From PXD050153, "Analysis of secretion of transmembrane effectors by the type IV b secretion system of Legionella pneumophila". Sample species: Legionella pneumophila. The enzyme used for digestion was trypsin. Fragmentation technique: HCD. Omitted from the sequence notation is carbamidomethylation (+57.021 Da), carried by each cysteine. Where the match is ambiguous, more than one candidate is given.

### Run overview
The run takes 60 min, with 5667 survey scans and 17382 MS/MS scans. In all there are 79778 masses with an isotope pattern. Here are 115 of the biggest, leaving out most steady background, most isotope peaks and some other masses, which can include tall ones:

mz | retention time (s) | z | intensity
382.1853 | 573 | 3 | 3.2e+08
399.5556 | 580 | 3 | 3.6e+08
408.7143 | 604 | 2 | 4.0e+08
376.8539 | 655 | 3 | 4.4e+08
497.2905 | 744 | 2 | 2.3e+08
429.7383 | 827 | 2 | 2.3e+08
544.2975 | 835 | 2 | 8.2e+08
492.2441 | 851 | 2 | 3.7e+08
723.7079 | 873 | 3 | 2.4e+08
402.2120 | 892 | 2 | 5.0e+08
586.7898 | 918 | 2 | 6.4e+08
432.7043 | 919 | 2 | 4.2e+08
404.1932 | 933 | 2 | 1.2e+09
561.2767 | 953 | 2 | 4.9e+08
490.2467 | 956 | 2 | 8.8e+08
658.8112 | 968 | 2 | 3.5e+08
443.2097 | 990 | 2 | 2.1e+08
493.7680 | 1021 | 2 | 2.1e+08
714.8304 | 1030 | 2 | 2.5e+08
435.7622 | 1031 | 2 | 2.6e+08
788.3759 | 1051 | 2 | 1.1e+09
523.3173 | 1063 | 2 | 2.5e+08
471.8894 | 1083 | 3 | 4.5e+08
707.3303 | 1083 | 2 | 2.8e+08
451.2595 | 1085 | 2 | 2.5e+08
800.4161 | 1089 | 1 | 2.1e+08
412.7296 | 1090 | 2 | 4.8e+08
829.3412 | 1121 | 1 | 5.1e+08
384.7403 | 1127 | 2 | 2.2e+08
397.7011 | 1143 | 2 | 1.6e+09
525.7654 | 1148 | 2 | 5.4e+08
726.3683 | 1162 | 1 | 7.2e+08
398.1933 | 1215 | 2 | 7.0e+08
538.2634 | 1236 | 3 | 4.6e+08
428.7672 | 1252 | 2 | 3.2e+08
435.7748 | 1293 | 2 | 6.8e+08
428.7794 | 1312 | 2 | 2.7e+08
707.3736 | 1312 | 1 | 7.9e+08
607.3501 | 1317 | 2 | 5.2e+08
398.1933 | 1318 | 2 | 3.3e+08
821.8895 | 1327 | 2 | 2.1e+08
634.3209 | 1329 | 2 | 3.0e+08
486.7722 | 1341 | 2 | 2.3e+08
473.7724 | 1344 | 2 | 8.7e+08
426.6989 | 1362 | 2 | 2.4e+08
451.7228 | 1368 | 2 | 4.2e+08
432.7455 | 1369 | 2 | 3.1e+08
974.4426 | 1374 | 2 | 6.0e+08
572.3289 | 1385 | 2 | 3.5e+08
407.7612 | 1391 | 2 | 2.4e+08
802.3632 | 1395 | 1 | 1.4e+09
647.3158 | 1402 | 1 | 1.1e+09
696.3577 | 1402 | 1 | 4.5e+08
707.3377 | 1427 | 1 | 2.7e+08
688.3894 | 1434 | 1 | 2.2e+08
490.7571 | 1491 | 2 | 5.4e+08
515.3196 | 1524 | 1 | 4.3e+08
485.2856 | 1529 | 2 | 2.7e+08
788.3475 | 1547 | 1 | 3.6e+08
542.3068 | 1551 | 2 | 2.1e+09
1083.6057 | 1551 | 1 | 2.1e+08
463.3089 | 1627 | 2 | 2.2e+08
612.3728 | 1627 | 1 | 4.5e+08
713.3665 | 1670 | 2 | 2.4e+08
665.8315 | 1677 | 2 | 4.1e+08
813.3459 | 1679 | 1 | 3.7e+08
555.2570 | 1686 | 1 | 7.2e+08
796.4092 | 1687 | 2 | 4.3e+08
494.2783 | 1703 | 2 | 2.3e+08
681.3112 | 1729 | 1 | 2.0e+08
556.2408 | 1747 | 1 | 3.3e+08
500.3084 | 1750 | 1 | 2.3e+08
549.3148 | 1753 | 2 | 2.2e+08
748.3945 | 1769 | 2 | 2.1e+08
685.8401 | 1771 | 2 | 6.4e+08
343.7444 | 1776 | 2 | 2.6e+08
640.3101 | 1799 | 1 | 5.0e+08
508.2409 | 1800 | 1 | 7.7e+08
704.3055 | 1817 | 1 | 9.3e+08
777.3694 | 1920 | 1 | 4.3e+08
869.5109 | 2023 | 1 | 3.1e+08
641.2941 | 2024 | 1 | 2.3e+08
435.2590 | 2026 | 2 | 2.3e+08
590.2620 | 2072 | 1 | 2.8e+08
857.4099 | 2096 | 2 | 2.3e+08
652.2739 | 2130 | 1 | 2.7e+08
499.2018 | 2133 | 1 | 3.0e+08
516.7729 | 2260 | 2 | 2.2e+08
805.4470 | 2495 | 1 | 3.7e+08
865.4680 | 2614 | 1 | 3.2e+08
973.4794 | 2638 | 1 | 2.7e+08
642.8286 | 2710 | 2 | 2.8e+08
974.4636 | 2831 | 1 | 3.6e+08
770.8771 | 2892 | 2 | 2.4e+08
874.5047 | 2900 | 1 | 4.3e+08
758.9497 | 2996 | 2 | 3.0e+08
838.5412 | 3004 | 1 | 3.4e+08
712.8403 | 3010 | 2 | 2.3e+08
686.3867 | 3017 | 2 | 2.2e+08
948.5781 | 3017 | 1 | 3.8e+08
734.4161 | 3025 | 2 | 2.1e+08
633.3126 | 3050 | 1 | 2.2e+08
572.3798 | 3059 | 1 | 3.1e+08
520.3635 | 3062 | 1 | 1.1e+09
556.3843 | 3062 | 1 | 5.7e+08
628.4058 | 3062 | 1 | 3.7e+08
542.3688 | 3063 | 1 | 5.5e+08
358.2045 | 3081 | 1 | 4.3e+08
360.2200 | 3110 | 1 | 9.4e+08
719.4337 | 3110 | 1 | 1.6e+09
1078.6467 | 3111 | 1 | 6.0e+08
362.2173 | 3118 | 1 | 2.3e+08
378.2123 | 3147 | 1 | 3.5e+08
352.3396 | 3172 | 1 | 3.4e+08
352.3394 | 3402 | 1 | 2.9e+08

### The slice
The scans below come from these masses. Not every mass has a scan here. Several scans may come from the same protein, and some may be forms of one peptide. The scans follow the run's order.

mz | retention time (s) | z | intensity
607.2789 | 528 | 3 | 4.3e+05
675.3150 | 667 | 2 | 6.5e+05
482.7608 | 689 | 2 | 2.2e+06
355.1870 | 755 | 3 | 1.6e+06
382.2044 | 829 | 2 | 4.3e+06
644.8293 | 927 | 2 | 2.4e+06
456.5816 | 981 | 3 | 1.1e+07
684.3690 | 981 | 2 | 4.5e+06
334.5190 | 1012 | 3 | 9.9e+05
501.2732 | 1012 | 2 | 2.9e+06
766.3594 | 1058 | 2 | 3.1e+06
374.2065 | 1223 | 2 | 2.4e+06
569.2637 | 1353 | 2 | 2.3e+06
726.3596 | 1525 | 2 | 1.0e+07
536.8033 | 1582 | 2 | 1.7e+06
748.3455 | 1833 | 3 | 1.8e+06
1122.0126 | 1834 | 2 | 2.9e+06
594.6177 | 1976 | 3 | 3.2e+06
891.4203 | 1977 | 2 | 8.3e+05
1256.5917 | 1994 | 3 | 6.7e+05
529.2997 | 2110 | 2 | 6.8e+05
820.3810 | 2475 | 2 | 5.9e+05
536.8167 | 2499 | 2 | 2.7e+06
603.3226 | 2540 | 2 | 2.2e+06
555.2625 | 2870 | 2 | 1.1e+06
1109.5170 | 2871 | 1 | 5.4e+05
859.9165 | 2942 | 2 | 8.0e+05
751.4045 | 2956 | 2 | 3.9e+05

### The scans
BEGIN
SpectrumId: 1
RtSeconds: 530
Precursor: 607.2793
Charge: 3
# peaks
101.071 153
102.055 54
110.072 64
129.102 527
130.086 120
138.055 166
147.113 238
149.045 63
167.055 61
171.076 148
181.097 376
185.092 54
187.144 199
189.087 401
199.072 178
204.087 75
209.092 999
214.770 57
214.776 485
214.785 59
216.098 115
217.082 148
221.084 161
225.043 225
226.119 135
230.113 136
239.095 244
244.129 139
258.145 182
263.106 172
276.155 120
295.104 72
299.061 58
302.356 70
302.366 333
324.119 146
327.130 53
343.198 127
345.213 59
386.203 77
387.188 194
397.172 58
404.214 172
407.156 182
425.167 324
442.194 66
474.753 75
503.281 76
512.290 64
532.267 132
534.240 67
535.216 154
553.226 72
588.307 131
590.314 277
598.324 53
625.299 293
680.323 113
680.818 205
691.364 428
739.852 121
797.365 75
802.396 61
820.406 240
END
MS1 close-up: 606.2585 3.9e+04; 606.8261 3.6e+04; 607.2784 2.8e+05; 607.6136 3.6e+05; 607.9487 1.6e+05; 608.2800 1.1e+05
Best hit: EPDTQADDKETSVQEK
Reliability: very strong
Runners-up: none
From: Pilus assembly protein FimV (JBJ86_02165, A0AAN5PFT1)
Annotated peaks:
| m/z | ion |
|---|---|
| 101.07 | Imm-Q |
| 102.06 | a1 |
| 129.10 | y1-H2O |
| 130.09 | y1-NH3 |
| 147.11 | y1 |
| 171.08 | internal TS-H2O |
| 189.09 | internal TS |
| 199.07 | internal DT-H2O |
| 209.09 | b2-H2O |
| 217.08 | internal DT |
| 230.11 | internal TQ |
| 244.13 | internal DK |
| 258.15 | y2-H2O |
| 276.16 | y2 |
| 324.12 | b3-H2O |
| 386.20 | y3-H2O |
| 387.19 | y3-NH3 |
| 404.21 | y3 |
| 425.17 | b4-H2O |
| 442.19 | internal PDTQ |
| 474.75 | y8(2+) |
| 503.28 | y4 |
| 532.27 | y9(2+) |
| 553.23 | b5-H2O |
| 590.31 | y5 |
| 625.30 | y11(2+) |
| 680.32 | y12-H2O(2+) |
| 680.82 | y12-NH3(2+) |
| 691.36 | y6 |
| 739.85 | y13(2+) |
| 797.37 | y14(2+) |
| 802.40 | y7-H2O |
| 820.41 | y7 |

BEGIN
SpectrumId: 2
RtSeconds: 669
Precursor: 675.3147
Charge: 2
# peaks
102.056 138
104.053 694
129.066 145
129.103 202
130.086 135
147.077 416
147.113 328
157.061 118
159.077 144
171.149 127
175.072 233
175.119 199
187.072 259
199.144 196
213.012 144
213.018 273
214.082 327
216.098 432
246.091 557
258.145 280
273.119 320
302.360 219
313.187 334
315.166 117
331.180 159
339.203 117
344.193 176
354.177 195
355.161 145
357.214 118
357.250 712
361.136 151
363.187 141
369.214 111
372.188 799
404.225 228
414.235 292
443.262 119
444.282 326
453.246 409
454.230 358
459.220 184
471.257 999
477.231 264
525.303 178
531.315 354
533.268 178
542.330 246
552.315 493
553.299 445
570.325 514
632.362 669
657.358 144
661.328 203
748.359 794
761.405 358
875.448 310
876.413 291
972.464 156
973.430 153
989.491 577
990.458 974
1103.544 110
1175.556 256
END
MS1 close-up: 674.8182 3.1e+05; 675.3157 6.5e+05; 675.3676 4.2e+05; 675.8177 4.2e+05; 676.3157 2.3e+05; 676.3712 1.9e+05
Best hit: SSGENNETSSPLK
Reliability: very strong
Runners-up: none
From: Pilus assembly protein FimV (JBJ86_02165, A0AAN5PFT1)
Annotated peaks:
| m/z | ion |
|---|---|
| 102.06 | Imm-E |
| 129.10 | y1-H2O |
| 130.09 | y1-NH3 |
| 147.08 | a2 |
| 147.11 | y1 |
| 157.06 | b2-H2O |
| 175.07 | b2 |
| 214.08 | b3-H2O |
| 357.25 | y3 |
| 361.14 | b4 |
| 444.28 | y4 |
| 531.32 | y5 |
| 632.36 | y6 |
| 761.41 | y7 |
| 875.45 | y8 |
| 972.46 | y9-NH3 |
| 989.49 | y9 |
| 1175.56 | y11 |

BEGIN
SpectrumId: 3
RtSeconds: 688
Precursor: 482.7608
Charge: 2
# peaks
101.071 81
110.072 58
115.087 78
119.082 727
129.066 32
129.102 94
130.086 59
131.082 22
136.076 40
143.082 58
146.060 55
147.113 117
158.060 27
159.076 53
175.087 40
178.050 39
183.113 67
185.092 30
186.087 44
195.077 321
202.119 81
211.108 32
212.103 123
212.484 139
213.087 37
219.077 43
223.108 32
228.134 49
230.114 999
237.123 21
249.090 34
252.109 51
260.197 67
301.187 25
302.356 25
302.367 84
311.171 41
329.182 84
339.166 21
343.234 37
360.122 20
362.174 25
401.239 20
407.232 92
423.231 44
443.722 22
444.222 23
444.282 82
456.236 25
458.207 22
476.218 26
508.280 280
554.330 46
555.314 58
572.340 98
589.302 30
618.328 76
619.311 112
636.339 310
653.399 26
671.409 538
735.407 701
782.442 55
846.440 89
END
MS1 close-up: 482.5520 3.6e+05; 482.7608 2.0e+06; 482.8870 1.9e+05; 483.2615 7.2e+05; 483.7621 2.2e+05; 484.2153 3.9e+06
Best hit: TQVQTM(+15.99)LK
Reliability: very strong
Runners-up: none
From: Pilus assembly protein FimV (JBJ86_02165, A0AAN5PFT1)
Annotated peaks:
| m/z | ion |
|---|---|
| 101.07 | Imm-Q |
| 129.10 | y1-H2O |
| 130.09 | y1-NH3 |
| 147.11 | y1 |
| 202.12 | a2 |
| 212.10 | b2-H2O |
| 213.09 | b2-NH3 |
| 228.13 | internal QV |
| 230.11 | b2 |
| 249.09 | internal TM(+15.99) |
| 260.20 | y2 |
| 301.19 | a3 |
| 311.17 | b3-H2O |
| 329.18 | b3 |
| 343.23 | y3-CH4SO |
| 362.17 | internal TM(+15.99)L |
| 407.23 | y3 |
| 423.23 | y7-H2O(2+) |
| 444.28 | y4-CH4SO |
| 476.22 | internal VQTM(+15.99) |
| 508.28 | y4 |
| 572.34 | y5-CH4SO |
| 618.33 | y5-H2O |
| 619.31 | y5-NH3 |
| 636.34 | y5 |
| 671.41 | y6-CH4SO |
| 735.41 | y6 |
| 846.44 | y7-NH3 |

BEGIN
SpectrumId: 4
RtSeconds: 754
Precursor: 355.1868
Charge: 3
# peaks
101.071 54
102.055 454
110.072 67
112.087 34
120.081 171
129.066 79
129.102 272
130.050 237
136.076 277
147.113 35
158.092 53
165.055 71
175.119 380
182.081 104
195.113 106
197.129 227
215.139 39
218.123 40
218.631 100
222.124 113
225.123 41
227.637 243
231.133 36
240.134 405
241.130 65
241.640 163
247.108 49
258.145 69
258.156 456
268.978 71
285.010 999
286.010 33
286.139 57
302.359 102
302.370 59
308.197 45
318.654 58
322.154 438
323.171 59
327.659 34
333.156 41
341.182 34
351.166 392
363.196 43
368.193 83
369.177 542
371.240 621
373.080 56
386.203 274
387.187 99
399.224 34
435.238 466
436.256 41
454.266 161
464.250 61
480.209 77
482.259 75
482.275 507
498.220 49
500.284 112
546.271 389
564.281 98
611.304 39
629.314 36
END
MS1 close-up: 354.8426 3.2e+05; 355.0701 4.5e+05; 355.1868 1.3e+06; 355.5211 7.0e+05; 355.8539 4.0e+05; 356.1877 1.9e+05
Best hit: EKEIELM(+15.99)R
Reliability: very strong
Runners-up: none
From: Pilus assembly protein FimV (JBJ86_02165, A0AAN5PFT1)
Annotated peaks:
| m/z | ion |
|---|---|
| 102.06 | a1 |
| 112.09 | Imm-R-NH3 |
| 158.09 | y1-NH3 |
| 175.12 | y1 |
| 218.12 | y3(2+) |
| 240.13 | b2-H2O |
| 258.15 | b2 |
| 258.16 | y2-CH4SO |
| 322.15 | y2 |
| 369.18 | b3-H2O |
| 371.24 | y3-CH4SO |
| 387.19 | b3 |
| 435.24 | y3 |
| 482.26 | b4-H2O |
| 500.28 | y4-CH4SO |
| 546.27 | y4-H2O |
| 564.28 | y4 |
| 611.30 | b5-H2O |
| 629.31 | b5 |

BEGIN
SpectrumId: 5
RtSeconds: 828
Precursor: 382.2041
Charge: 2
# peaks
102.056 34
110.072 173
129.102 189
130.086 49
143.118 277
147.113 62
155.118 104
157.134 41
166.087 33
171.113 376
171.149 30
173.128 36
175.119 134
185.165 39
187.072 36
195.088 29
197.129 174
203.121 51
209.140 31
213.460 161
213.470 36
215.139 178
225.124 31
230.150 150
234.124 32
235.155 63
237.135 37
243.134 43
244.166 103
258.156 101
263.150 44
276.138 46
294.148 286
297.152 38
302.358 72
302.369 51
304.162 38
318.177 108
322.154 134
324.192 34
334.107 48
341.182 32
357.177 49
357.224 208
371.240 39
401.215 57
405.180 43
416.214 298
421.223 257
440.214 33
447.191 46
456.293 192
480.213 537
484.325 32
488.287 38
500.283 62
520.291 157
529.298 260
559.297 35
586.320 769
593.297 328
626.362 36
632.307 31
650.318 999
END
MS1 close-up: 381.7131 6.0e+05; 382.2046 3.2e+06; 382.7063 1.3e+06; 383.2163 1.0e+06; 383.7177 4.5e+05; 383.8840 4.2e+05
Best hit: LGLGEM(+15.99)K
Reliability: very strong
Runners-up: none
From: Pilus assembly protein FimV (JBJ86_02165, A0AAN5PFT1)
Annotated peaks:
| m/z | ion |
|---|---|
| 102.06 | Imm-E |
| 129.10 | y1-H2O |
| 130.09 | y1-NH3 |
| 143.12 | a2 |
| 147.11 | y1 |
| 171.11 | b2 |
| 230.15 | y2-CH4SO |
| 276.14 | y2-H2O |
| 294.15 | y2 |
| 297.15 | y5(2+) |
| 334.11 | internal GEM(+15.99) |
| 357.18 | internal GLGE |
| 405.18 | y3-H2O |
| 416.21 | y4-CH4SO |
| 447.19 | internal LGEM(+15.99) |
| 480.21 | y4 |
| 529.30 | y5-CH4SO |
| 586.32 | y6-CH4SO |
| 593.30 | y5 |
| 632.31 | y6-H2O |
| 650.32 | y6 |

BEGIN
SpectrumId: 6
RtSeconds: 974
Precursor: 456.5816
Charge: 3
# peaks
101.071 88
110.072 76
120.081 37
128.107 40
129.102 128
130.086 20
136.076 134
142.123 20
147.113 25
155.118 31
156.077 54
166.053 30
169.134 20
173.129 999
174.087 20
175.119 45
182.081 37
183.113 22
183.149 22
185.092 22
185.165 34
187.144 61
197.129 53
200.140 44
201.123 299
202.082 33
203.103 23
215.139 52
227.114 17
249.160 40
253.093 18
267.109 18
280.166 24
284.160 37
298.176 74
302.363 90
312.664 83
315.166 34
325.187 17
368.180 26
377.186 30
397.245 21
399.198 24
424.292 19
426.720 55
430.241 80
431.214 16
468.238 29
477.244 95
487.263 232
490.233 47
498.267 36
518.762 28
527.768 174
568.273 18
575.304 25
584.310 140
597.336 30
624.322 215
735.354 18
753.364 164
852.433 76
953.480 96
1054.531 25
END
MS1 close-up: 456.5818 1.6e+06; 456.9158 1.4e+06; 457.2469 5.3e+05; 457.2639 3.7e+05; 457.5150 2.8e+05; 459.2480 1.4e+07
Best hit: TVITTVEHGPASR
Reliability: very strong
Runners-up: none
From: Pilus assembly protein FimV (JBJ86_02165, A0AAN5PFT1)
Annotated peaks:
| m/z | ion |
|---|---|
| 110.07 | Imm-H |
| 173.13 | a2 |
| 175.12 | y1 |
| 183.11 | b2-H2O |
| 185.09 | internal TT-H2O |
| 187.14 | internal IT-CO |
| 197.13 | internal IT-H2O |
| 201.12 | b2 |
| 203.10 | internal TT |
| 215.14 | internal IT |
| 267.11 | internal EH |
| 312.66 | y6(2+) |
| 368.18 | y7-H2O(2+) |
| 377.19 | y7(2+) |
| 397.25 | b4-H2O |
| 426.72 | y8(2+) |
| 430.24 | y4 |
| 431.21 | internal TTVE |
| 468.24 | y9-H2O(2+) |
| 477.24 | y9(2+) |
| 487.26 | y5 |
| 518.76 | y10-H2O(2+) |
| 527.77 | y10(2+) |
| 575.30 | y11-H2O(2+) |
| 584.31 | y11(2+) |
| 624.32 | y6 |
| 735.35 | y7-H2O |
| 753.36 | y7 |
| 852.43 | y8 |
| 953.48 | y9 |
| 1054.53 | y10 |

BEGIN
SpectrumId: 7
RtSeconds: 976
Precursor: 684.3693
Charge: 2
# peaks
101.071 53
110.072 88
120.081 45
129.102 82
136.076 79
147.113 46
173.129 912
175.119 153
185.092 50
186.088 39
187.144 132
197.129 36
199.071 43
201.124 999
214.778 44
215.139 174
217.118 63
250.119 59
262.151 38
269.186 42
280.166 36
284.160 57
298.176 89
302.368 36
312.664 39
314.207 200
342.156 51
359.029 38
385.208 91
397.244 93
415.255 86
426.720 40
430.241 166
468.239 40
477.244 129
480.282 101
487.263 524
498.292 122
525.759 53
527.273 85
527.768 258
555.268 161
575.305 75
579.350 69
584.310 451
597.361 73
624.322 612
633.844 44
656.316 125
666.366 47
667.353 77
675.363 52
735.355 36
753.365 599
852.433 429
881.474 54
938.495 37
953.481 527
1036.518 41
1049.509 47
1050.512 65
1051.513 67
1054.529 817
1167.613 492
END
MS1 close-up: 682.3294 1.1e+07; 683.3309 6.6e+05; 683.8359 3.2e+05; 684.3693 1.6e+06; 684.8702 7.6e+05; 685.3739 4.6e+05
Same neutral mass as scan 6, at another charge and at about the same time. The peaks in common include scan 6's y7, y8, y8(2+), y9, y9(2+), y10, y10(2+) and y11(2+).
Best hit: TVITTVEHGPASR
Reliability: very strong
Runners-up: none
From: Pilus assembly protein FimV (JBJ86_02165, A0AAN5PFT1)
Annotated peaks:
| m/z | ion |
|---|---|
| 110.07 | Imm-H |
| 173.13 | a2 |
| 175.12 | y1 |
| 187.14 | internal IT-CO |
| 197.13 | internal IT-H2O |
| 201.12 | b2 |
| 215.14 | internal IT |
| 262.15 | y2 |
| 312.66 | y6(2+) |
| 314.21 | b3 |
| 397.24 | b4-H2O |
| 415.26 | b4 |
| 426.72 | y8(2+) |
| 430.24 | y4 |
| 468.24 | y9-H2O(2+) |
| 477.24 | y9(2+) |
| 487.26 | y5 |
| 498.29 | b5-H2O |
| 527.77 | y10(2+) |
| 575.31 | y11-H2O(2+) |
| 584.31 | y11(2+) |
| 597.36 | b6-H2O |
| 624.32 | y6 |
| 633.84 | y12(2+) |
| 675.36 | parent-H2O(2+) |
| 735.36 | y7-H2O |
| 753.37 | y7 |
| 852.43 | y8 |
| 881.47 | b8 |
| 938.50 | b9 |
| 953.48 | y9 |
| 1036.52 | y10-H2O |
| 1054.53 | y10 |
| 1167.61 | y11 |

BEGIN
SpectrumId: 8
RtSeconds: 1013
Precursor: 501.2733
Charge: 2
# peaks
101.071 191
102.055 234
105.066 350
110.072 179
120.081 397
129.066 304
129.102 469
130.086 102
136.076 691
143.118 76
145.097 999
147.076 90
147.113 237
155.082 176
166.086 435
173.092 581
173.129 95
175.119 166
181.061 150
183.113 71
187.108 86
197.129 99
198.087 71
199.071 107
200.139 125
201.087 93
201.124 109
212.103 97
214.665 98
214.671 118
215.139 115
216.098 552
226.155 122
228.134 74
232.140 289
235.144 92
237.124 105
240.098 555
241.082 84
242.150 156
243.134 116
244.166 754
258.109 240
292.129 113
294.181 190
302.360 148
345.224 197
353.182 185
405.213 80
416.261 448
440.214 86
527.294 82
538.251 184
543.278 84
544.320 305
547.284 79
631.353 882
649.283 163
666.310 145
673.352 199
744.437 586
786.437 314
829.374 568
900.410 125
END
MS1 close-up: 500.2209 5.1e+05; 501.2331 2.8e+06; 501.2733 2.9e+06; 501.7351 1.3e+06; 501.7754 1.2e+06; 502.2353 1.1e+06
Best hit: EQLSQAIGR
Reliability: very strong
Runners-up: none
From: Transcription termination/antitermination protein NusA (nusA, Q5ZRV3)
Annotated peaks:
| m/z | ion |
|---|---|
| 101.07 | Imm-Q |
| 102.06 | a1 |
| 175.12 | y1 |
| 232.14 | y2 |
| 240.10 | b2-H2O |
| 241.08 | b2-NH3 |
| 242.15 | internal AIG |
| 258.11 | b2 |
| 345.22 | y3 |
| 353.18 | b3-H2O |
| 416.26 | y4 |
| 440.21 | b4-H2O |
| 527.29 | y5-NH3 |
| 544.32 | y5 |
| 631.35 | y6 |
| 744.44 | y7 |
Probable second peptide in the scan: TAYQDEFK/2 at m/z 501.23, with y1 147.11, b2 173.09, y2 294.18, y4 538.25, y5 666.31, y6 829.37, y7 900.41

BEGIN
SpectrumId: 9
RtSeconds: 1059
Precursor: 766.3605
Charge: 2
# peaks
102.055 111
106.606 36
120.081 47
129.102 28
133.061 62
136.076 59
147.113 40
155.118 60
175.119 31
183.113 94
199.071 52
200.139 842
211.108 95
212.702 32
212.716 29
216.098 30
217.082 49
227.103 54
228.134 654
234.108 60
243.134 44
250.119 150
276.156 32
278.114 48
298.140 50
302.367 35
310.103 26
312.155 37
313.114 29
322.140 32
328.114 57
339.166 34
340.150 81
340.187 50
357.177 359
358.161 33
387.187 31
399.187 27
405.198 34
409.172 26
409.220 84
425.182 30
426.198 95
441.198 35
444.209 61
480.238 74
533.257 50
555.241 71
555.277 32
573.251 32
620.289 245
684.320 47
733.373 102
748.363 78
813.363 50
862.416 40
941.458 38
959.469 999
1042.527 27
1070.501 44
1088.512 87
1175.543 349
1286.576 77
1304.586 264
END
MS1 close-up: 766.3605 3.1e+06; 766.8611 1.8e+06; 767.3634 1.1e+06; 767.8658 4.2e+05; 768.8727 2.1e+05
Best hit: NLESEPEISQEEK
Reliability: very strong
Runners-up: none
From: Pilus assembly protein FimV (JBJ86_02165, A0AAN5PFT1)
Annotated peaks:
| m/z | ion |
|---|---|
| 102.06 | Imm-E |
| 129.10 | y1-H2O |
| 147.11 | y1 |
| 199.07 | internal ES-H2O |
| 200.14 | a2 |
| 211.11 | b2-NH3 |
| 216.10 | internal SQ |
| 217.08 | internal ES |
| 227.10 | internal EP |
| 228.13 | b2 |
| 243.13 | internal LE |
| 276.16 | y2 |
| 339.17 | b3-H2O |
| 340.15 | b3-NH3 |
| 340.19 | internal PEI |
| 357.18 | b3 |
| 387.19 | y3-H2O |
| 405.20 | y3 |
| 426.20 | b4-H2O |
| 444.21 | b4 |
| 480.24 | y8(2+) |
| 533.26 | y4 |
| 555.24 | b5-H2O |
| 555.28 | internal PEISQ |
| 573.25 | b5 |
| 620.29 | y5 |
| 684.32 | internal PEISQE |
| 733.37 | y6 |
| 862.42 | y7 |
| 941.46 | y8-H2O |
| 959.47 | y8 |
| 1070.50 | y9-H2O |
| 1088.51 | y9 |
| 1175.54 | y10 |
| 1286.58 | y11-H2O |
| 1304.59 | y11 |

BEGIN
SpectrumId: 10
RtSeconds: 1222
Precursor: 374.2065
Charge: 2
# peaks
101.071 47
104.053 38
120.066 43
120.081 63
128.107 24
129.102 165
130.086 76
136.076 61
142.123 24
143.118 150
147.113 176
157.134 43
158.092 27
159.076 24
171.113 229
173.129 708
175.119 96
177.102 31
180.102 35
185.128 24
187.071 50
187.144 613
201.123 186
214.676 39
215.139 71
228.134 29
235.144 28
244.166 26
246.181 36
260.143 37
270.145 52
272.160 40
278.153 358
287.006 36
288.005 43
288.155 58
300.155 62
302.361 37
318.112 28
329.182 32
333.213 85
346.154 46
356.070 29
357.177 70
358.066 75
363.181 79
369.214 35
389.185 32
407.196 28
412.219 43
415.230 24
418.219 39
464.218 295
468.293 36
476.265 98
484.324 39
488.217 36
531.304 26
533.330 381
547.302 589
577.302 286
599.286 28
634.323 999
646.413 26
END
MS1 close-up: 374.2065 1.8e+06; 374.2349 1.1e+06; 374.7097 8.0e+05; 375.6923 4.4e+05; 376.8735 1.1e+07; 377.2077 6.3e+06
Relative to scan 5, this peptide measures about 16.00 Da lighter. Shared peaks include that scan's b2 and y1. Moved by the same mass: scan 5's y2 to 278.15, y4 to 464.22, y5 to 577.30, y6 to 634.32.
Best hit: LGLGEMK
Reliability: very strong
Runners-up: none
From: Pilus assembly protein FimV (JBJ86_02165, A0AAN5PFT1)
Annotated peaks:
| m/z | ion |
|---|---|
| 104.05 | Imm-M |
| 129.10 | y1-H2O |
| 130.09 | y1-NH3 |
| 143.12 | a2 |
| 147.11 | y1 |
| 171.11 | b2 |
| 228.13 | internal GLG |
| 260.14 | y2-H2O |
| 278.15 | y2 |
| 300.16 | internal LGE |
| 318.11 | internal GEM |
| 357.18 | internal GLGE |
| 389.19 | y3-H2O |
| 407.20 | y3 |
| 464.22 | y4 |
| 577.30 | y5 |
| 634.32 | y6 |

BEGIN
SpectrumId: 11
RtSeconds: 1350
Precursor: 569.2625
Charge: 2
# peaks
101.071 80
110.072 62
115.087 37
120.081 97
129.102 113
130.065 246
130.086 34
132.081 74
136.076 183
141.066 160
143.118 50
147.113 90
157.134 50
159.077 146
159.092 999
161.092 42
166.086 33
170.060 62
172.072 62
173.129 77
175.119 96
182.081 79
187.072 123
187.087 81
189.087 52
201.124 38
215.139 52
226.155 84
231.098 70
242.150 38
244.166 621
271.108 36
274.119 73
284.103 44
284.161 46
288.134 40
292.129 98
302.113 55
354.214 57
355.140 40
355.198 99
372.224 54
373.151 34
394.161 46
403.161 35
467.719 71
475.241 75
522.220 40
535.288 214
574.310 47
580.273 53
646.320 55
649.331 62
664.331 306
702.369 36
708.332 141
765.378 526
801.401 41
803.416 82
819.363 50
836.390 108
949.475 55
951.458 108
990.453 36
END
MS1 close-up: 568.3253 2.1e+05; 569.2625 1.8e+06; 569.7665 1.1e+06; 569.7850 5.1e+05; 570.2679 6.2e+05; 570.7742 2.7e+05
Best hit: ADWTEYQPK
Reliability: very strong
Runners-up: none
From: Pilus assembly protein FimV (JBJ86_02165, A0AAN5PFT1)
Annotated peaks:
| m/z | ion |
|---|---|
| 101.07 | Imm-Q |
| 129.10 | y1-H2O |
| 130.09 | y1-NH3 |
| 136.08 | Imm-Y |
| 147.11 | y1 |
| 159.08 | a2 |
| 159.09 | Imm-W |
| 187.07 | b2 |
| 226.16 | y2-H2O |
| 231.10 | internal TE |
| 244.17 | y2 |
| 274.12 | internal DW-CO |
| 288.13 | internal WT |
| 292.13 | internal YQ |
| 302.11 | internal DW |
| 354.21 | y3-H2O |
| 355.14 | b3-H2O |
| 355.20 | y3-NH3 |
| 372.22 | y3 |
| 373.15 | b3 |
| 394.16 | internal TEY |
| 403.16 | internal DWT |
| 467.72 | y7-NH3(2+) |
| 522.22 | internal TEYQ |
| 535.29 | y4 |
| 646.32 | y5-H2O |
| 664.33 | y5 |
| 765.38 | y6 |
| 951.46 | y7 |

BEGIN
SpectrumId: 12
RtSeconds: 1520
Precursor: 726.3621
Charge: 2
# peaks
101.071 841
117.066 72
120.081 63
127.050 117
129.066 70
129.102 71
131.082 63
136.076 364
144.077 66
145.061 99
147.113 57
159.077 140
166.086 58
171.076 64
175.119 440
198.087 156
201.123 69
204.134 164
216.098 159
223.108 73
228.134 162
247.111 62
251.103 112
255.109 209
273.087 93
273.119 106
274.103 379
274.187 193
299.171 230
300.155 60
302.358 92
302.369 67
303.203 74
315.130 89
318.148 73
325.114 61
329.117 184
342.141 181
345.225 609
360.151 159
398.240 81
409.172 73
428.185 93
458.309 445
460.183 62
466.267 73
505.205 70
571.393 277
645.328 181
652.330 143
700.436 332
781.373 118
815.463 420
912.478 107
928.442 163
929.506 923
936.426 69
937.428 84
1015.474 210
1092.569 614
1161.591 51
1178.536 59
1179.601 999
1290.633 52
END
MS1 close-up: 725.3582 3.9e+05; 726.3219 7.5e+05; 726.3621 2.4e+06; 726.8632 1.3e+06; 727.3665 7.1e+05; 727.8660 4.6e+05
Best hit: GSQSYNDEIIAVR
Reliability: very strong
Runners-up: none
From: Cell division protein ZipA (JBJ86_00580, A0AAN5PGL8)
Annotated peaks:
| m/z | ion |
|---|---|
| 101.07 | Imm-Q |
| 117.07 | a2 |
| 127.05 | b2-H2O |
| 136.08 | Imm-Y |
| 145.06 | b2 |
| 175.12 | y1 |
| 198.09 | internal SQ-H2O |
| 216.10 | internal SQ |
| 223.11 | internal SY-CO |
| 251.10 | internal SY |
| 255.11 | b3-H2O |
| 273.12 | b3 |
| 274.19 | y2 |
| 342.14 | b4-H2O |
| 345.23 | y3 |
| 360.15 | b4 |
| 458.31 | y4 |
| 505.21 | b5-H2O |
| 571.39 | y5 |
| 645.33 | y11-H2O(2+) |
| 700.44 | y6 |
| 815.46 | y7 |
| 912.48 | y8-NH3 |
| 929.51 | y8 |
| 1092.57 | y9 |
| 1161.59 | y10-H2O |
| 1178.54 | b11 |
| 1179.60 | y10 |
| 1290.63 | y11-NH3 |

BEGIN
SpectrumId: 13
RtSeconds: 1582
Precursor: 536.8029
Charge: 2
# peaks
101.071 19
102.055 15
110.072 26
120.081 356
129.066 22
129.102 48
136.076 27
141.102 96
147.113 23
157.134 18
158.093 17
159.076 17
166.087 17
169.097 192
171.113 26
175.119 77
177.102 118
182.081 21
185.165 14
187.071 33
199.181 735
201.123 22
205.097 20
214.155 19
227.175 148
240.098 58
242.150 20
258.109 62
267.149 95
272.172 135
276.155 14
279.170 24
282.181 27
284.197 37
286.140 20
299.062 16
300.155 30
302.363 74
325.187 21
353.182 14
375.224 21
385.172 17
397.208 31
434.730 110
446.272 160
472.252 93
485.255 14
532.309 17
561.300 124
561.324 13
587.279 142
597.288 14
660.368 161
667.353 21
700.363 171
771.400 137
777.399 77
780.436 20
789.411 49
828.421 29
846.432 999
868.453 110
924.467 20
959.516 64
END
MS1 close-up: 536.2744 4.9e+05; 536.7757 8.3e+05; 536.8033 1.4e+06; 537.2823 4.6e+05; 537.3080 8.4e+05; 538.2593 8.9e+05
Best hit: LIGEVDSALR
Reliability: very strong
Runners-up: none
From: 3-demethoxyubiquinol 3-hydroxylase (coq7, Q5ZZI2)
Annotated peaks:
| m/z | ion |
|---|---|
| 102.06 | Imm-E |
| 158.09 | y1-NH3 |
| 159.08 | internal SA |
| 171.11 | internal IG |
| 175.12 | y1 |
| 187.07 | internal GE |
| 199.18 | a2 |
| 227.18 | b2 |
| 284.20 | b3 |
| 286.14 | internal GEV |
| 300.16 | internal IGE |
| 446.27 | y4 |
| 561.30 | y5 |
| 660.37 | y6 |
| 771.40 | y7-H2O |
| 789.41 | y7 |
| 828.42 | y8-H2O |
| 846.43 | y8 |
| 959.52 | y9 |

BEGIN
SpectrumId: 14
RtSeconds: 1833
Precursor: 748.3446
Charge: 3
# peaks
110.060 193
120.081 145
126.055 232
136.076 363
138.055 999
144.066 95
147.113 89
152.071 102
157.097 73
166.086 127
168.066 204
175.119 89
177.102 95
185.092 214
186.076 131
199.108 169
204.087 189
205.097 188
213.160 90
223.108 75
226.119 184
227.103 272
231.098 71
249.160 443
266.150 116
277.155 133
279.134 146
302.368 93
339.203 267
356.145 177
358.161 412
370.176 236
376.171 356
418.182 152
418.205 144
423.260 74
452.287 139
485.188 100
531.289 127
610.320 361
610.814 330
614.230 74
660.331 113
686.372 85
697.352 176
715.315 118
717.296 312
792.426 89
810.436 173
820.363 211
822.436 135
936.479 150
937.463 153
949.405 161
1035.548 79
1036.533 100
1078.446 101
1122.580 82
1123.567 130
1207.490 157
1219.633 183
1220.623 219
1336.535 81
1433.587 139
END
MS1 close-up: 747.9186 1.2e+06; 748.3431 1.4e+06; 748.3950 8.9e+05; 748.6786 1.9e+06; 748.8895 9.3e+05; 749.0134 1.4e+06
Best hit: TEQPQLIPEEEECELNER
Reliability: very strong
Runners-up: none
From: Cell division protein ZipA (JBJ86_00580, A0AAN5PGL8)
Annotated peaks:
| m/z | ion |
|---|---|
| 175.12 | y1 |
| 231.10 | b2 |
| 266.15 | y4(2+) |
| 339.20 | internal PQL |
| 356.15 | internal PEE |
| 418.21 | y3 |
| 452.29 | internal PQLI |
| 485.19 | internal PEEE |
| 531.29 | y4 |
| 614.23 | internal PEEEE |
| 660.33 | y5 |
| 697.35 | b6 |
| 717.30 | y11(2+) |
| 792.43 | b7-H2O |
| 810.44 | b7 |
| 820.36 | y6 |
| 949.41 | y7 |
| 1036.53 | b9 |
| 1078.45 | y8 |
| 1207.49 | y9 |
| 1336.54 | y10 |
| 1433.59 | y11 |

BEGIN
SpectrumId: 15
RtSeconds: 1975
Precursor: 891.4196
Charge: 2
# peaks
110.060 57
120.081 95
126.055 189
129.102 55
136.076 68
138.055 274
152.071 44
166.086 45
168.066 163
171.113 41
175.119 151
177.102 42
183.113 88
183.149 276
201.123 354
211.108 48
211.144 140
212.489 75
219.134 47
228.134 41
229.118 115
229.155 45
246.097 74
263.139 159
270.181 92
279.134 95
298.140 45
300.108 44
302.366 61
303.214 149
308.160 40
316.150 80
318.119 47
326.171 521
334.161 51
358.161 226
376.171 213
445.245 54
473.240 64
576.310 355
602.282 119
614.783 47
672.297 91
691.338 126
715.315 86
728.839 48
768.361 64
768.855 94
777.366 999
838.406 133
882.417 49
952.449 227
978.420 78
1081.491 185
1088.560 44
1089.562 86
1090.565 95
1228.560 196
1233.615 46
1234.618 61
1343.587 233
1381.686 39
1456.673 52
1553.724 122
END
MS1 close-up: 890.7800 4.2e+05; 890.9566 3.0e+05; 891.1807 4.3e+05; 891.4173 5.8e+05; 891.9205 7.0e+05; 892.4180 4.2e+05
Best hit: EVPLDFENFDGSEKR
Reliability: very strong
Runners-up: none
From: Cell division protein ZipA (JBJ86_00580, A0AAN5PGL8)
Annotated peaks:
| m/z | ion |
|---|---|
| 120.08 | Imm-F |
| 175.12 | y1 |
| 183.15 | internal PL-CO |
| 201.12 | a2 |
| 211.11 | b2-H2O |
| 211.14 | internal PL |
| 229.12 | b2 |
| 303.21 | y2 |
| 308.16 | b3-H2O |
| 326.17 | b3 |
| 473.24 | internal PLDF |
| 576.31 | y5 |
| 602.28 | internal PLDFE |
| 614.78 | y10(2+) |
| 672.30 | y11(2+) |
| 691.34 | y6 |
| 728.84 | y12(2+) |
| 768.36 | y13-H2O(2+) |
| 768.86 | y13-NH3(2+) |
| 777.37 | y13(2+) |
| 838.41 | y7 |
| 882.42 | parent-H2O(2+) |
| 952.45 | y8 |
| 1081.49 | y9 |
| 1228.56 | y10 |
| 1343.59 | y11 |
| 1456.67 | y12 |
| 1553.72 | y13 |

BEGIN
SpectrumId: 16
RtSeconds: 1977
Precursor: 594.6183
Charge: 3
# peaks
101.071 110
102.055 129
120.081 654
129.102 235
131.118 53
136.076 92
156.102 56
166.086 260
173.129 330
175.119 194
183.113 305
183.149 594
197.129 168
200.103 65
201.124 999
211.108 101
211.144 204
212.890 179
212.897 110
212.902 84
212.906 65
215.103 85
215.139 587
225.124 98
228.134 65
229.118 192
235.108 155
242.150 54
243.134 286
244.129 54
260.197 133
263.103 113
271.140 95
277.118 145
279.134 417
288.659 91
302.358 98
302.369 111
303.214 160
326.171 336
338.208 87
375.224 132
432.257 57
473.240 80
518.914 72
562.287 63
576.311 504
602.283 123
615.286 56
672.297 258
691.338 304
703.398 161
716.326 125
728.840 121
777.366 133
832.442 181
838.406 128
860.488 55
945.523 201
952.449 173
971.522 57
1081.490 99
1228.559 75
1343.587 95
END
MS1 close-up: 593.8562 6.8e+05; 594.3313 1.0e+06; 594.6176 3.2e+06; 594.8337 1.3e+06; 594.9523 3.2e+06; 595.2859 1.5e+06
The same neutral mass as scan 15, at another charge and at about the same time. The peaks in common include scan 15's y7, y8, y9, y10, y11, y11(2+), y12(2+) and y13(2+).
Best hit: EVPLDFENFDGSEKR
Reliability: very strong
Runners-up: none
From: Cell division protein ZipA (JBJ86_00580, A0AAN5PGL8)
Annotated peaks:
| m/z | ion |
|---|---|
| 102.06 | a1 |
| 120.08 | Imm-F |
| 175.12 | y1 |
| 183.15 | internal PL-CO |
| 197.13 | internal VP |
| 201.12 | a2 |
| 211.11 | b2-H2O |
| 211.14 | internal PL |
| 229.12 | b2 |
| 235.11 | internal DF-CO |
| 263.10 | internal DF |
| 277.12 | internal FE |
| 288.66 | y5(2+) |
| 303.21 | y2 |
| 326.17 | b3 |
| 432.26 | y3 |
| 473.24 | internal PLDF |
| 576.31 | y5 |
| 602.28 | internal PLDFE |
| 672.30 | y11(2+) |
| 691.34 | y6 |
| 716.33 | internal PLDFEN |
| 728.84 | y12(2+) |
| 777.37 | y13(2+) |
| 838.41 | y7 |
| 952.45 | y8 |
| 1081.49 | y9 |
| 1228.56 | y10 |
| 1343.59 | y11 |

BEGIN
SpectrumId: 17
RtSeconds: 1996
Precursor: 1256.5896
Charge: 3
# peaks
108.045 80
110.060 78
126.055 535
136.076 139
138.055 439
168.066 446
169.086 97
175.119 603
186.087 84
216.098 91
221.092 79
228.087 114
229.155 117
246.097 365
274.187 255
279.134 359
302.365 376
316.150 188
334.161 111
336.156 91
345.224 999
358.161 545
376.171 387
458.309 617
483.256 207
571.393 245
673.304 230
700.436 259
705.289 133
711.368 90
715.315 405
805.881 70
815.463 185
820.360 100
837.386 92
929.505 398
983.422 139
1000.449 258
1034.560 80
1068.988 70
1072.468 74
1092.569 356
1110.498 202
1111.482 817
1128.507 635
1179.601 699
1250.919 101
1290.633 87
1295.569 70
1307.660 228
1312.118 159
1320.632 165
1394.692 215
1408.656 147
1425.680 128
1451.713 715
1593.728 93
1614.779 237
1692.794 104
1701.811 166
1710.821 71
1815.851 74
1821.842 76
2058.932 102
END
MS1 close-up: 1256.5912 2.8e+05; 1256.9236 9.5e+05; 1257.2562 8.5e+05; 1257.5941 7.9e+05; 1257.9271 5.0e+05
Against scan 12, the neutral mass is about 2316.04 Da heavier. Recurring here: that scan's y3, y4, y5, y6, y7, y8, y9 and y10.
Best hit: QSLNQEHYQPSLGQVENNSYGSQSYNDEIIAVR
Reliability: very strong
Runners-up: none
From: Cell division protein ZipA (JBJ86_00580, A0AAN5PGL8)
Annotated peaks:
| m/z | ion |
|---|---|
| 136.08 | Imm-Y |
| 175.12 | y1 |
| 186.09 | internal GQ |
| 216.10 | b2 |
| 221.09 | internal YG |
| 274.19 | y2 |
| 345.22 | y3 |
| 358.16 | internal DEI |
| 458.31 | y4 |
| 483.26 | internal PSLGQ |
| 571.39 | y5 |
| 700.44 | y6 |
| 805.88 | b14(2+) |
| 815.46 | y7 |
| 820.36 | b7-NH3 |
| 837.39 | b7 |
| 929.51 | y8 |
| 983.42 | b8-NH3 |
| 1000.45 | b8 |
| 1068.99 | b19-NH3(2+) |
| 1092.57 | y9 |
| 1110.50 | b9-H2O |
| 1111.48 | b9-NH3 |
| 1128.51 | b9 |
| 1179.60 | y10 |
| 1250.92 | parent-NH3(3+) |
| 1290.63 | y11-NH3 |
| 1295.57 | b11-NH3 |
| 1307.66 | y11 |
| 1312.12 | y24-NH3(2+) |
| 1320.63 | y24(2+) |
| 1394.69 | y12 |
| 1408.66 | b12-NH3 |
| 1425.68 | b12 |
| 1451.71 | y13 |
| 1593.73 | b14-NH3 |
| 1614.78 | y14 |
| 1692.79 | b15-NH3 |
| 1701.81 | y15 |
| 1815.85 | y16 |
| 1821.84 | b16-NH3 |
| 2058.93 | y18 |

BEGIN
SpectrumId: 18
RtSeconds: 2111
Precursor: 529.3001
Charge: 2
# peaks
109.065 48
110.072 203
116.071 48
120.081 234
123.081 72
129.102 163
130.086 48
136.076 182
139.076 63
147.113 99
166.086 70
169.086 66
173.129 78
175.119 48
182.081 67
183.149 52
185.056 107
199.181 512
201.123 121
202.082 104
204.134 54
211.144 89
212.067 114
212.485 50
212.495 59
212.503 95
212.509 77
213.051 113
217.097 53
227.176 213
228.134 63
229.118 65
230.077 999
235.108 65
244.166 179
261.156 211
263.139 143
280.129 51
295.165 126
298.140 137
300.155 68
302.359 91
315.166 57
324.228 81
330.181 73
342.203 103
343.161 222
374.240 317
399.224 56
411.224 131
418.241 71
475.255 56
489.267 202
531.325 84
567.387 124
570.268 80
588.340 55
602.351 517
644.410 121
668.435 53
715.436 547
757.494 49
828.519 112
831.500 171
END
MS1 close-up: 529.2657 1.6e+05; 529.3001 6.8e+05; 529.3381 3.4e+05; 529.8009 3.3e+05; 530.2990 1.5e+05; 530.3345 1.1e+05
Best hit: DNIIIDLGGK
Reliability: very strong
Runners-up: none
From: Transcription termination/antitermination protein NusA (nusA, Q5ZRV3)
Annotated peaks:
| m/z | ion |
|---|---|
| 129.10 | y1-H2O |
| 130.09 | y1-NH3 |
| 147.11 | y1 |
| 199.18 | internal II-CO |
| 201.12 | internal ID-CO |
| 202.08 | a2 |
| 204.13 | y2 |
| 212.07 | b2-H2O |
| 213.05 | b2-NH3 |
| 227.18 | internal II |
| 228.13 | internal NI |
| 229.12 | internal ID |
| 230.08 | b2 |
| 261.16 | y3 |
| 315.17 | a3 |
| 342.20 | internal IID |
| 343.16 | b3 |
| 374.24 | y4 |
| 399.22 | internal IDLG |
| 489.27 | y5 |
| 602.35 | y6 |
| 715.44 | y7 |
| 828.52 | y8 |

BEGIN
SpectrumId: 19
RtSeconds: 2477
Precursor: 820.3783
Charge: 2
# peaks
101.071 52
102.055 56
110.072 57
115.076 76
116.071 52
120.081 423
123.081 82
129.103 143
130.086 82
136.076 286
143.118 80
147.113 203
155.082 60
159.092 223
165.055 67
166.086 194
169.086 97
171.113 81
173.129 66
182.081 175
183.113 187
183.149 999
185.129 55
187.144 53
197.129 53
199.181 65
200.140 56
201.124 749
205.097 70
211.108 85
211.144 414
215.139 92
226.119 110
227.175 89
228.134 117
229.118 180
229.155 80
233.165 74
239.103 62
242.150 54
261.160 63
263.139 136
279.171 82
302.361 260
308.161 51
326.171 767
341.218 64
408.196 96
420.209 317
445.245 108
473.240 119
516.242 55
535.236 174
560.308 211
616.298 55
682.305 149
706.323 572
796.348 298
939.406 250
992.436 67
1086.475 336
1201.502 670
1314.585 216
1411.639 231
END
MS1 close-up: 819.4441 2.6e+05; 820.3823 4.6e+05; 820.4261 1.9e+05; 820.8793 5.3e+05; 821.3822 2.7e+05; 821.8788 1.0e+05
Relative to scan 15, this peptide measures about 142.08 Da lighter. Recurring here: that scan's b2 and b3. Moved by the same mass: scan 15's y9 to 939.41 (y8 here), y10 to 1086.48 (y9 here), y11 to 1201.50 (y10 here), y12 to 1314.59 (y11 here), y13 to 1411.64 (y12 here).
Best hit: EVPLDFE(+14.02)NFDGSEK
Reliability: strong
Runners-up: none
From: Cell division protein ZipA (JBJ86_00580, A0AAN5PGL8)
Annotated peaks:
| m/z | ion |
|---|---|
| 102.06 | a1 |
| 120.08 | Imm-F |
| 129.10 | y1-H2O |
| 130.09 | y1-NH3 |
| 147.11 | y1 |
| 183.15 | internal PL-CO |
| 197.13 | internal VP |
| 201.12 | a2 |
| 211.11 | b2-H2O |
| 211.14 | internal PL |
| 229.12 | b2 |
| 308.16 | b3-H2O |
| 326.17 | b3 |
| 420.21 | y4 |
| 473.24 | internal PLDF |
| 535.24 | y5 |
| 616.30 | internal PLDFE(+14.02) |
| 682.31 | y6 |
| 706.32 | y12(2+) |
| 796.35 | y7 |
| 939.41 | y8 |
| 1086.48 | y9 |
| 1201.50 | y10 |
| 1314.59 | y11 |
| 1411.64 | y12 |

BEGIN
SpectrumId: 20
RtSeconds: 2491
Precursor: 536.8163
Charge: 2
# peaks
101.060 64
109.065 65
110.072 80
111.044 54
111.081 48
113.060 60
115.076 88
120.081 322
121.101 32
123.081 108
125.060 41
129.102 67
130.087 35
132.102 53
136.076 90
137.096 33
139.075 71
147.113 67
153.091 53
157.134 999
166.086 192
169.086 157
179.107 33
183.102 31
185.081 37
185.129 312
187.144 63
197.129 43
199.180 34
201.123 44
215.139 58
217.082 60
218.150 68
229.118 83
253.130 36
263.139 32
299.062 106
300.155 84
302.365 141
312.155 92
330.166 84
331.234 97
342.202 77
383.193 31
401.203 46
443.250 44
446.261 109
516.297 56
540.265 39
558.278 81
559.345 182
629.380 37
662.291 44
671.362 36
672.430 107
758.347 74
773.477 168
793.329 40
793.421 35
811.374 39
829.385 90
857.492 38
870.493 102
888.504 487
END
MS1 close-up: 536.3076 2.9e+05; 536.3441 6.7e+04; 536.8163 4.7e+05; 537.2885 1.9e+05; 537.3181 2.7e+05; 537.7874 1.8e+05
Best hit: ALDTLLDLAK
Reliability: very strong
Runners-up: none
From: Pilus assembly protein FimV (JBJ86_02165, A0AAN5PFT1)
Annotated peaks:
| m/z | ion |
|---|---|
| 129.10 | y1-H2O |
| 130.09 | y1-NH3 |
| 147.11 | y1 |
| 157.13 | a2 |
| 185.13 | b2 |
| 187.14 | internal TL-CO |
| 197.13 | internal TL-H2O |
| 201.12 | y2-NH3 |
| 215.14 | internal TL |
| 217.08 | internal DT |
| 218.15 | y2 |
| 229.12 | internal LD |
| 300.16 | b3 |
| 312.16 | internal LDT-H2O |
| 330.17 | internal LDT |
| 331.23 | y3 |
| 342.20 | internal LLD |
| 383.19 | b4-H2O |
| 401.20 | b4 |
| 443.25 | internal LDTL |
| 446.26 | y4 |
| 559.35 | y5 |
| 672.43 | y6 |
| 773.48 | y7 |
| 870.49 | y8-H2O |
| 888.50 | y8 |

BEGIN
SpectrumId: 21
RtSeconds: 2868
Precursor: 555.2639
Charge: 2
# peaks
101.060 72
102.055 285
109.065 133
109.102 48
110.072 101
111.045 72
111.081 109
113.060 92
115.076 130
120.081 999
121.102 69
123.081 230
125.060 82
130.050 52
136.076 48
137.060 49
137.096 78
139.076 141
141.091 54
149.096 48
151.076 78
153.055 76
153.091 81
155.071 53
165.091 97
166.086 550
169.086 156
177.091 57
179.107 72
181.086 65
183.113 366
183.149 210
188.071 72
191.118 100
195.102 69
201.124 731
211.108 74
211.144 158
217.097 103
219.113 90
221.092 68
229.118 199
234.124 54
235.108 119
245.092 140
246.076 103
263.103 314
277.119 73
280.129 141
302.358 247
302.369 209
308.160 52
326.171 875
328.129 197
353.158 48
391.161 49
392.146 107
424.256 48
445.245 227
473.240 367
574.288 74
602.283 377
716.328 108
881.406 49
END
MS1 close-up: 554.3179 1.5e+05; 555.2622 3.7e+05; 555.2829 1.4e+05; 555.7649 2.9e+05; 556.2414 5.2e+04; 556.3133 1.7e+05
Compared with scan 15, the neutral mass is about 672.31 Da lighter. Shared peaks include that scan's b2 and b3. Shifted by that mass: scan 15's y8 to 280.13 (y2 here), y13 to 881.41 (y7 here).
Best hit: EVPLDFENF
Reliability: strong
Runners-up: none
From: Cell division protein ZipA (JBJ86_00580, A0AAN5PGL8)
Annotated peaks:
| m/z | ion |
|---|---|
| 102.06 | a1 |
| 120.08 | Imm-F |
| 166.09 | y1 |
| 183.15 | internal PL-CO |
| 201.12 | a2 |
| 211.11 | b2-H2O |
| 211.14 | internal PL |
| 229.12 | b2 |
| 263.10 | y2-NH3 |
| 277.12 | internal FE |
| 280.13 | y2 |
| 308.16 | b3-H2O |
| 326.17 | b3 |
| 391.16 | y3-H2O |
| 392.15 | y3-NH3 |
| 473.24 | internal PLDF |
| 602.28 | internal PLDFE |
| 716.33 | internal PLDFEN |
| 881.41 | y7 |

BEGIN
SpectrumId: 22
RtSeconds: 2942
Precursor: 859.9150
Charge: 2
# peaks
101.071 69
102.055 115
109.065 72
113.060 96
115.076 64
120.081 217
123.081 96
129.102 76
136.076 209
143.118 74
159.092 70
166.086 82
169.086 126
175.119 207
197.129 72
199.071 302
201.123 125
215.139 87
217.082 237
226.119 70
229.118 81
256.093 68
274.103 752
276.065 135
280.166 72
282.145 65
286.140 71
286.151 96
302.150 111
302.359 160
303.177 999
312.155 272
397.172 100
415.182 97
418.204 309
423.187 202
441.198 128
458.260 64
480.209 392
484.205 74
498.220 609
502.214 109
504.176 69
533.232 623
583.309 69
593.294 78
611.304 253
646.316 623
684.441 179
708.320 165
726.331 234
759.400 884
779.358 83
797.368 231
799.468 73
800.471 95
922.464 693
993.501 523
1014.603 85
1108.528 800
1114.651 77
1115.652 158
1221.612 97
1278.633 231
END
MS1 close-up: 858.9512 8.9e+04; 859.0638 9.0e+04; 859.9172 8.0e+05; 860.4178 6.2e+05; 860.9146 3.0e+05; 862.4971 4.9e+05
Best hit: (-17.03)-QLSEGLDAYLLDDQR
Reliability: very strong
Runners-up: none
From: Cell division protein ZipA (JBJ86_00580, A0AAN5PGL8)
Annotated peaks:
| m/z | ion |
|---|---|
| 101.07 | Imm-Q |
| 102.06 | Imm-E |
| 136.08 | Imm-Y |
| 175.12 | y1 |
| 197.13 | a2 |
| 199.07 | internal SE-H2O |
| 201.12 | internal LS |
| 217.08 | internal SE |
| 229.12 | internal LD |
| 256.09 | internal SEG-H2O |
| 274.10 | internal SEG |
| 286.14 | internal GLD |
| 286.15 | y2-NH3 |
| 303.18 | y2 |
| 312.16 | b3 |
| 415.18 | internal EGLD |
| 418.20 | y3 |
| 423.19 | b4-H2O |
| 441.20 | b4 |
| 480.21 | b5-H2O |
| 498.22 | b5 |
| 533.23 | y4 |
| 583.31 | a6 |
| 593.29 | b6-H2O |
| 611.30 | b6 |
| 646.32 | y5 |
| 708.32 | b7-H2O |
| 726.33 | b7 |
| 759.40 | y6 |
| 779.36 | b8-H2O |
| 797.37 | b8 |
| 922.46 | y7 |
| 993.50 | y8 |
| 1108.53 | y9 |
| 1221.61 | y10 |
| 1278.63 | y11 |

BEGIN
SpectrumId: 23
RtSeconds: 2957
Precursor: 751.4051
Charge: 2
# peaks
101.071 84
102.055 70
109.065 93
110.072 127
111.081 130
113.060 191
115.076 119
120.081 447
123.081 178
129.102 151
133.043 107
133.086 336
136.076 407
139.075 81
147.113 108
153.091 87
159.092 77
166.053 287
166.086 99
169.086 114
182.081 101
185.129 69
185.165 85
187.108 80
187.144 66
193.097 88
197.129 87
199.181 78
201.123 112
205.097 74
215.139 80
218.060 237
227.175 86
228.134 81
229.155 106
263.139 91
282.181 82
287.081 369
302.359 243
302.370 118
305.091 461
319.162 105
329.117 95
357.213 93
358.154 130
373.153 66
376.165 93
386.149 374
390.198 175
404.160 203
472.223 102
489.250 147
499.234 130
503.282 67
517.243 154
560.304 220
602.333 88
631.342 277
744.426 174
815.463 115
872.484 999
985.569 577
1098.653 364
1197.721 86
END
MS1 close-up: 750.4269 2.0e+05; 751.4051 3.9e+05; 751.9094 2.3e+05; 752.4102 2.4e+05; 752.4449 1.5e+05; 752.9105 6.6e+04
Best hit: CGSVLLGALAGLAGDK
Reliability: very strong
Runners-up: none
From: 3-demethoxyubiquinol 3-hydroxylase (coq7, Q5ZZI2)
Annotated peaks:
| m/z | ion |
|---|---|
| 129.10 | y1-H2O |
| 133.04 | a1 |
| 147.11 | y1 |
| 185.13 | internal AL |
| 187.11 | internal SV |
| 199.18 | internal LL-CO |
| 218.06 | b2 |
| 227.18 | internal LL |
| 287.08 | b3-H2O |
| 305.09 | b3 |
| 319.16 | y3 |
| 357.21 | internal GSVL |
| 376.17 | a4 |
| 386.15 | b4-H2O |
| 390.20 | y4 |
| 404.16 | b4 |
| 489.25 | a5 |
| 499.23 | b5-H2O |
| 503.28 | y5 |
| 517.24 | b5 |
| 560.30 | y6 |
| 631.34 | y7 |
| 744.43 | y8 |
| 815.46 | y9 |
| 872.48 | y10 |
| 985.57 | y11 |
| 1098.65 | y12 |
| 1197.72 | y13 |

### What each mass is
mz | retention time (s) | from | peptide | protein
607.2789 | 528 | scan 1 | EPDTQADDKETSVQEK | Pilus assembly protein FimV (A0AAN5PFT1)
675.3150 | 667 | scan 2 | SSGENNETSSPLK | Pilus assembly protein FimV (A0AAN5PFT1)
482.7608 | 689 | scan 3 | TQVQTM(+15.99)LK | Pilus assembly protein FimV (A0AAN5PFT1)
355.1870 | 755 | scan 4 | EKEIELM(+15.99)R | Pilus assembly protein FimV (A0AAN5PFT1)
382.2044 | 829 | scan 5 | LGLGEM(+15.99)K | Pilus assembly protein FimV (A0AAN5PFT1)
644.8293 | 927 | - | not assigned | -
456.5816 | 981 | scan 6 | TVITTVEHGPASR | Pilus assembly protein FimV (A0AAN5PFT1)
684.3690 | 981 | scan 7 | TVITTVEHGPASR | Pilus assembly protein FimV (A0AAN5PFT1)
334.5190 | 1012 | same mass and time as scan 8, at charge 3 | EQLSQAIGR | nusA
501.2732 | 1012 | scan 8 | EQLSQAIGR | nusA
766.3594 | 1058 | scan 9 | NLESEPEISQEEK | Pilus assembly protein FimV (A0AAN5PFT1)
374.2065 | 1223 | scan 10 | LGLGEMK | Pilus assembly protein FimV (A0AAN5PFT1)
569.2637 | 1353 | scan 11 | ADWTEYQPK | Pilus assembly protein FimV (A0AAN5PFT1)
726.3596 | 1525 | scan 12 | GSQSYNDEIIAVR | Cell division protein ZipA (A0AAN5PGL8)
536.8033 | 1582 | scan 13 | LIGEVDSALR | coq7
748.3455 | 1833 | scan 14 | TEQPQLIPEEEECELNER | Cell division protein ZipA (A0AAN5PGL8)
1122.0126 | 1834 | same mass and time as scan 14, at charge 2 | TEQPQLIPEEEECELNER | Cell division protein ZipA (A0AAN5PGL8)
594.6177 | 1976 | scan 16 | EVPLDFENFDGSEKR | Cell division protein ZipA (A0AAN5PGL8)
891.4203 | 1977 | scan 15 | EVPLDFENFDGSEKR | Cell division protein ZipA (A0AAN5PGL8)
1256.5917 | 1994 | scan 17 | QSLNQEHYQPSLGQVENNSYGSQSYNDEIIAVR | Cell division protein ZipA (A0AAN5PGL8)
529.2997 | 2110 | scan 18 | DNIIIDLGGK | nusA
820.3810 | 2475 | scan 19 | EVPLDFE(+14.02)NFDGSEK | Cell division protein ZipA (A0AAN5PGL8)
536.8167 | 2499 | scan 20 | ALDTLLDLAK | Pilus assembly protein FimV (A0AAN5PFT1)
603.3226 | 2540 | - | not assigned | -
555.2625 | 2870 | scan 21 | EVPLDFENF | Cell division protein ZipA (A0AAN5PGL8)
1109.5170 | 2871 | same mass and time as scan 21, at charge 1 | EVPLDFENF | Cell division protein ZipA (A0AAN5PGL8)
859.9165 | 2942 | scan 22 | (-17.03)-QLSEGLDAYLLDDQR | Cell division protein ZipA (A0AAN5PGL8)
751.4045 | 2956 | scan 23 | CGSVLLGALAGLAGDK | coq7

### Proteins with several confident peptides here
- Scans 1, 2, 3, 4, 5, 6, 7, 9, 10, 11 and 20: 9 peptides of Pilus assembly protein FimV (JBJ86_02165, A0AAN5PFT1). These scans cover residues 22-28, 162-174, 390-405, 480-495, 510-518, 700-712, 750-762 and 766-775 of its 813 residues.
- Scans 8 and 18: 2 peptides of Transcription termination/antitermination protein NusA (nusA, Q5ZRV3). These scans cover residues 150-159 and 314-322 of its 492 residues.
- Scans 12, 14, 15, 16, 17, 19, 21 and 22: 7 peptides of Cell division protein ZipA (JBJ86_00580, A0AAN5PGL8). These scans cover residues 30-62, 67-81, 91-108 and 218-232 of its 259 residues.
- Scans 13 and 23: 2 peptides of 3-demethoxyubiquinol 3-hydroxylase (coq7, Q5ZZI2). These scans cover residues 10-19 and 119-134 of its 213 residues.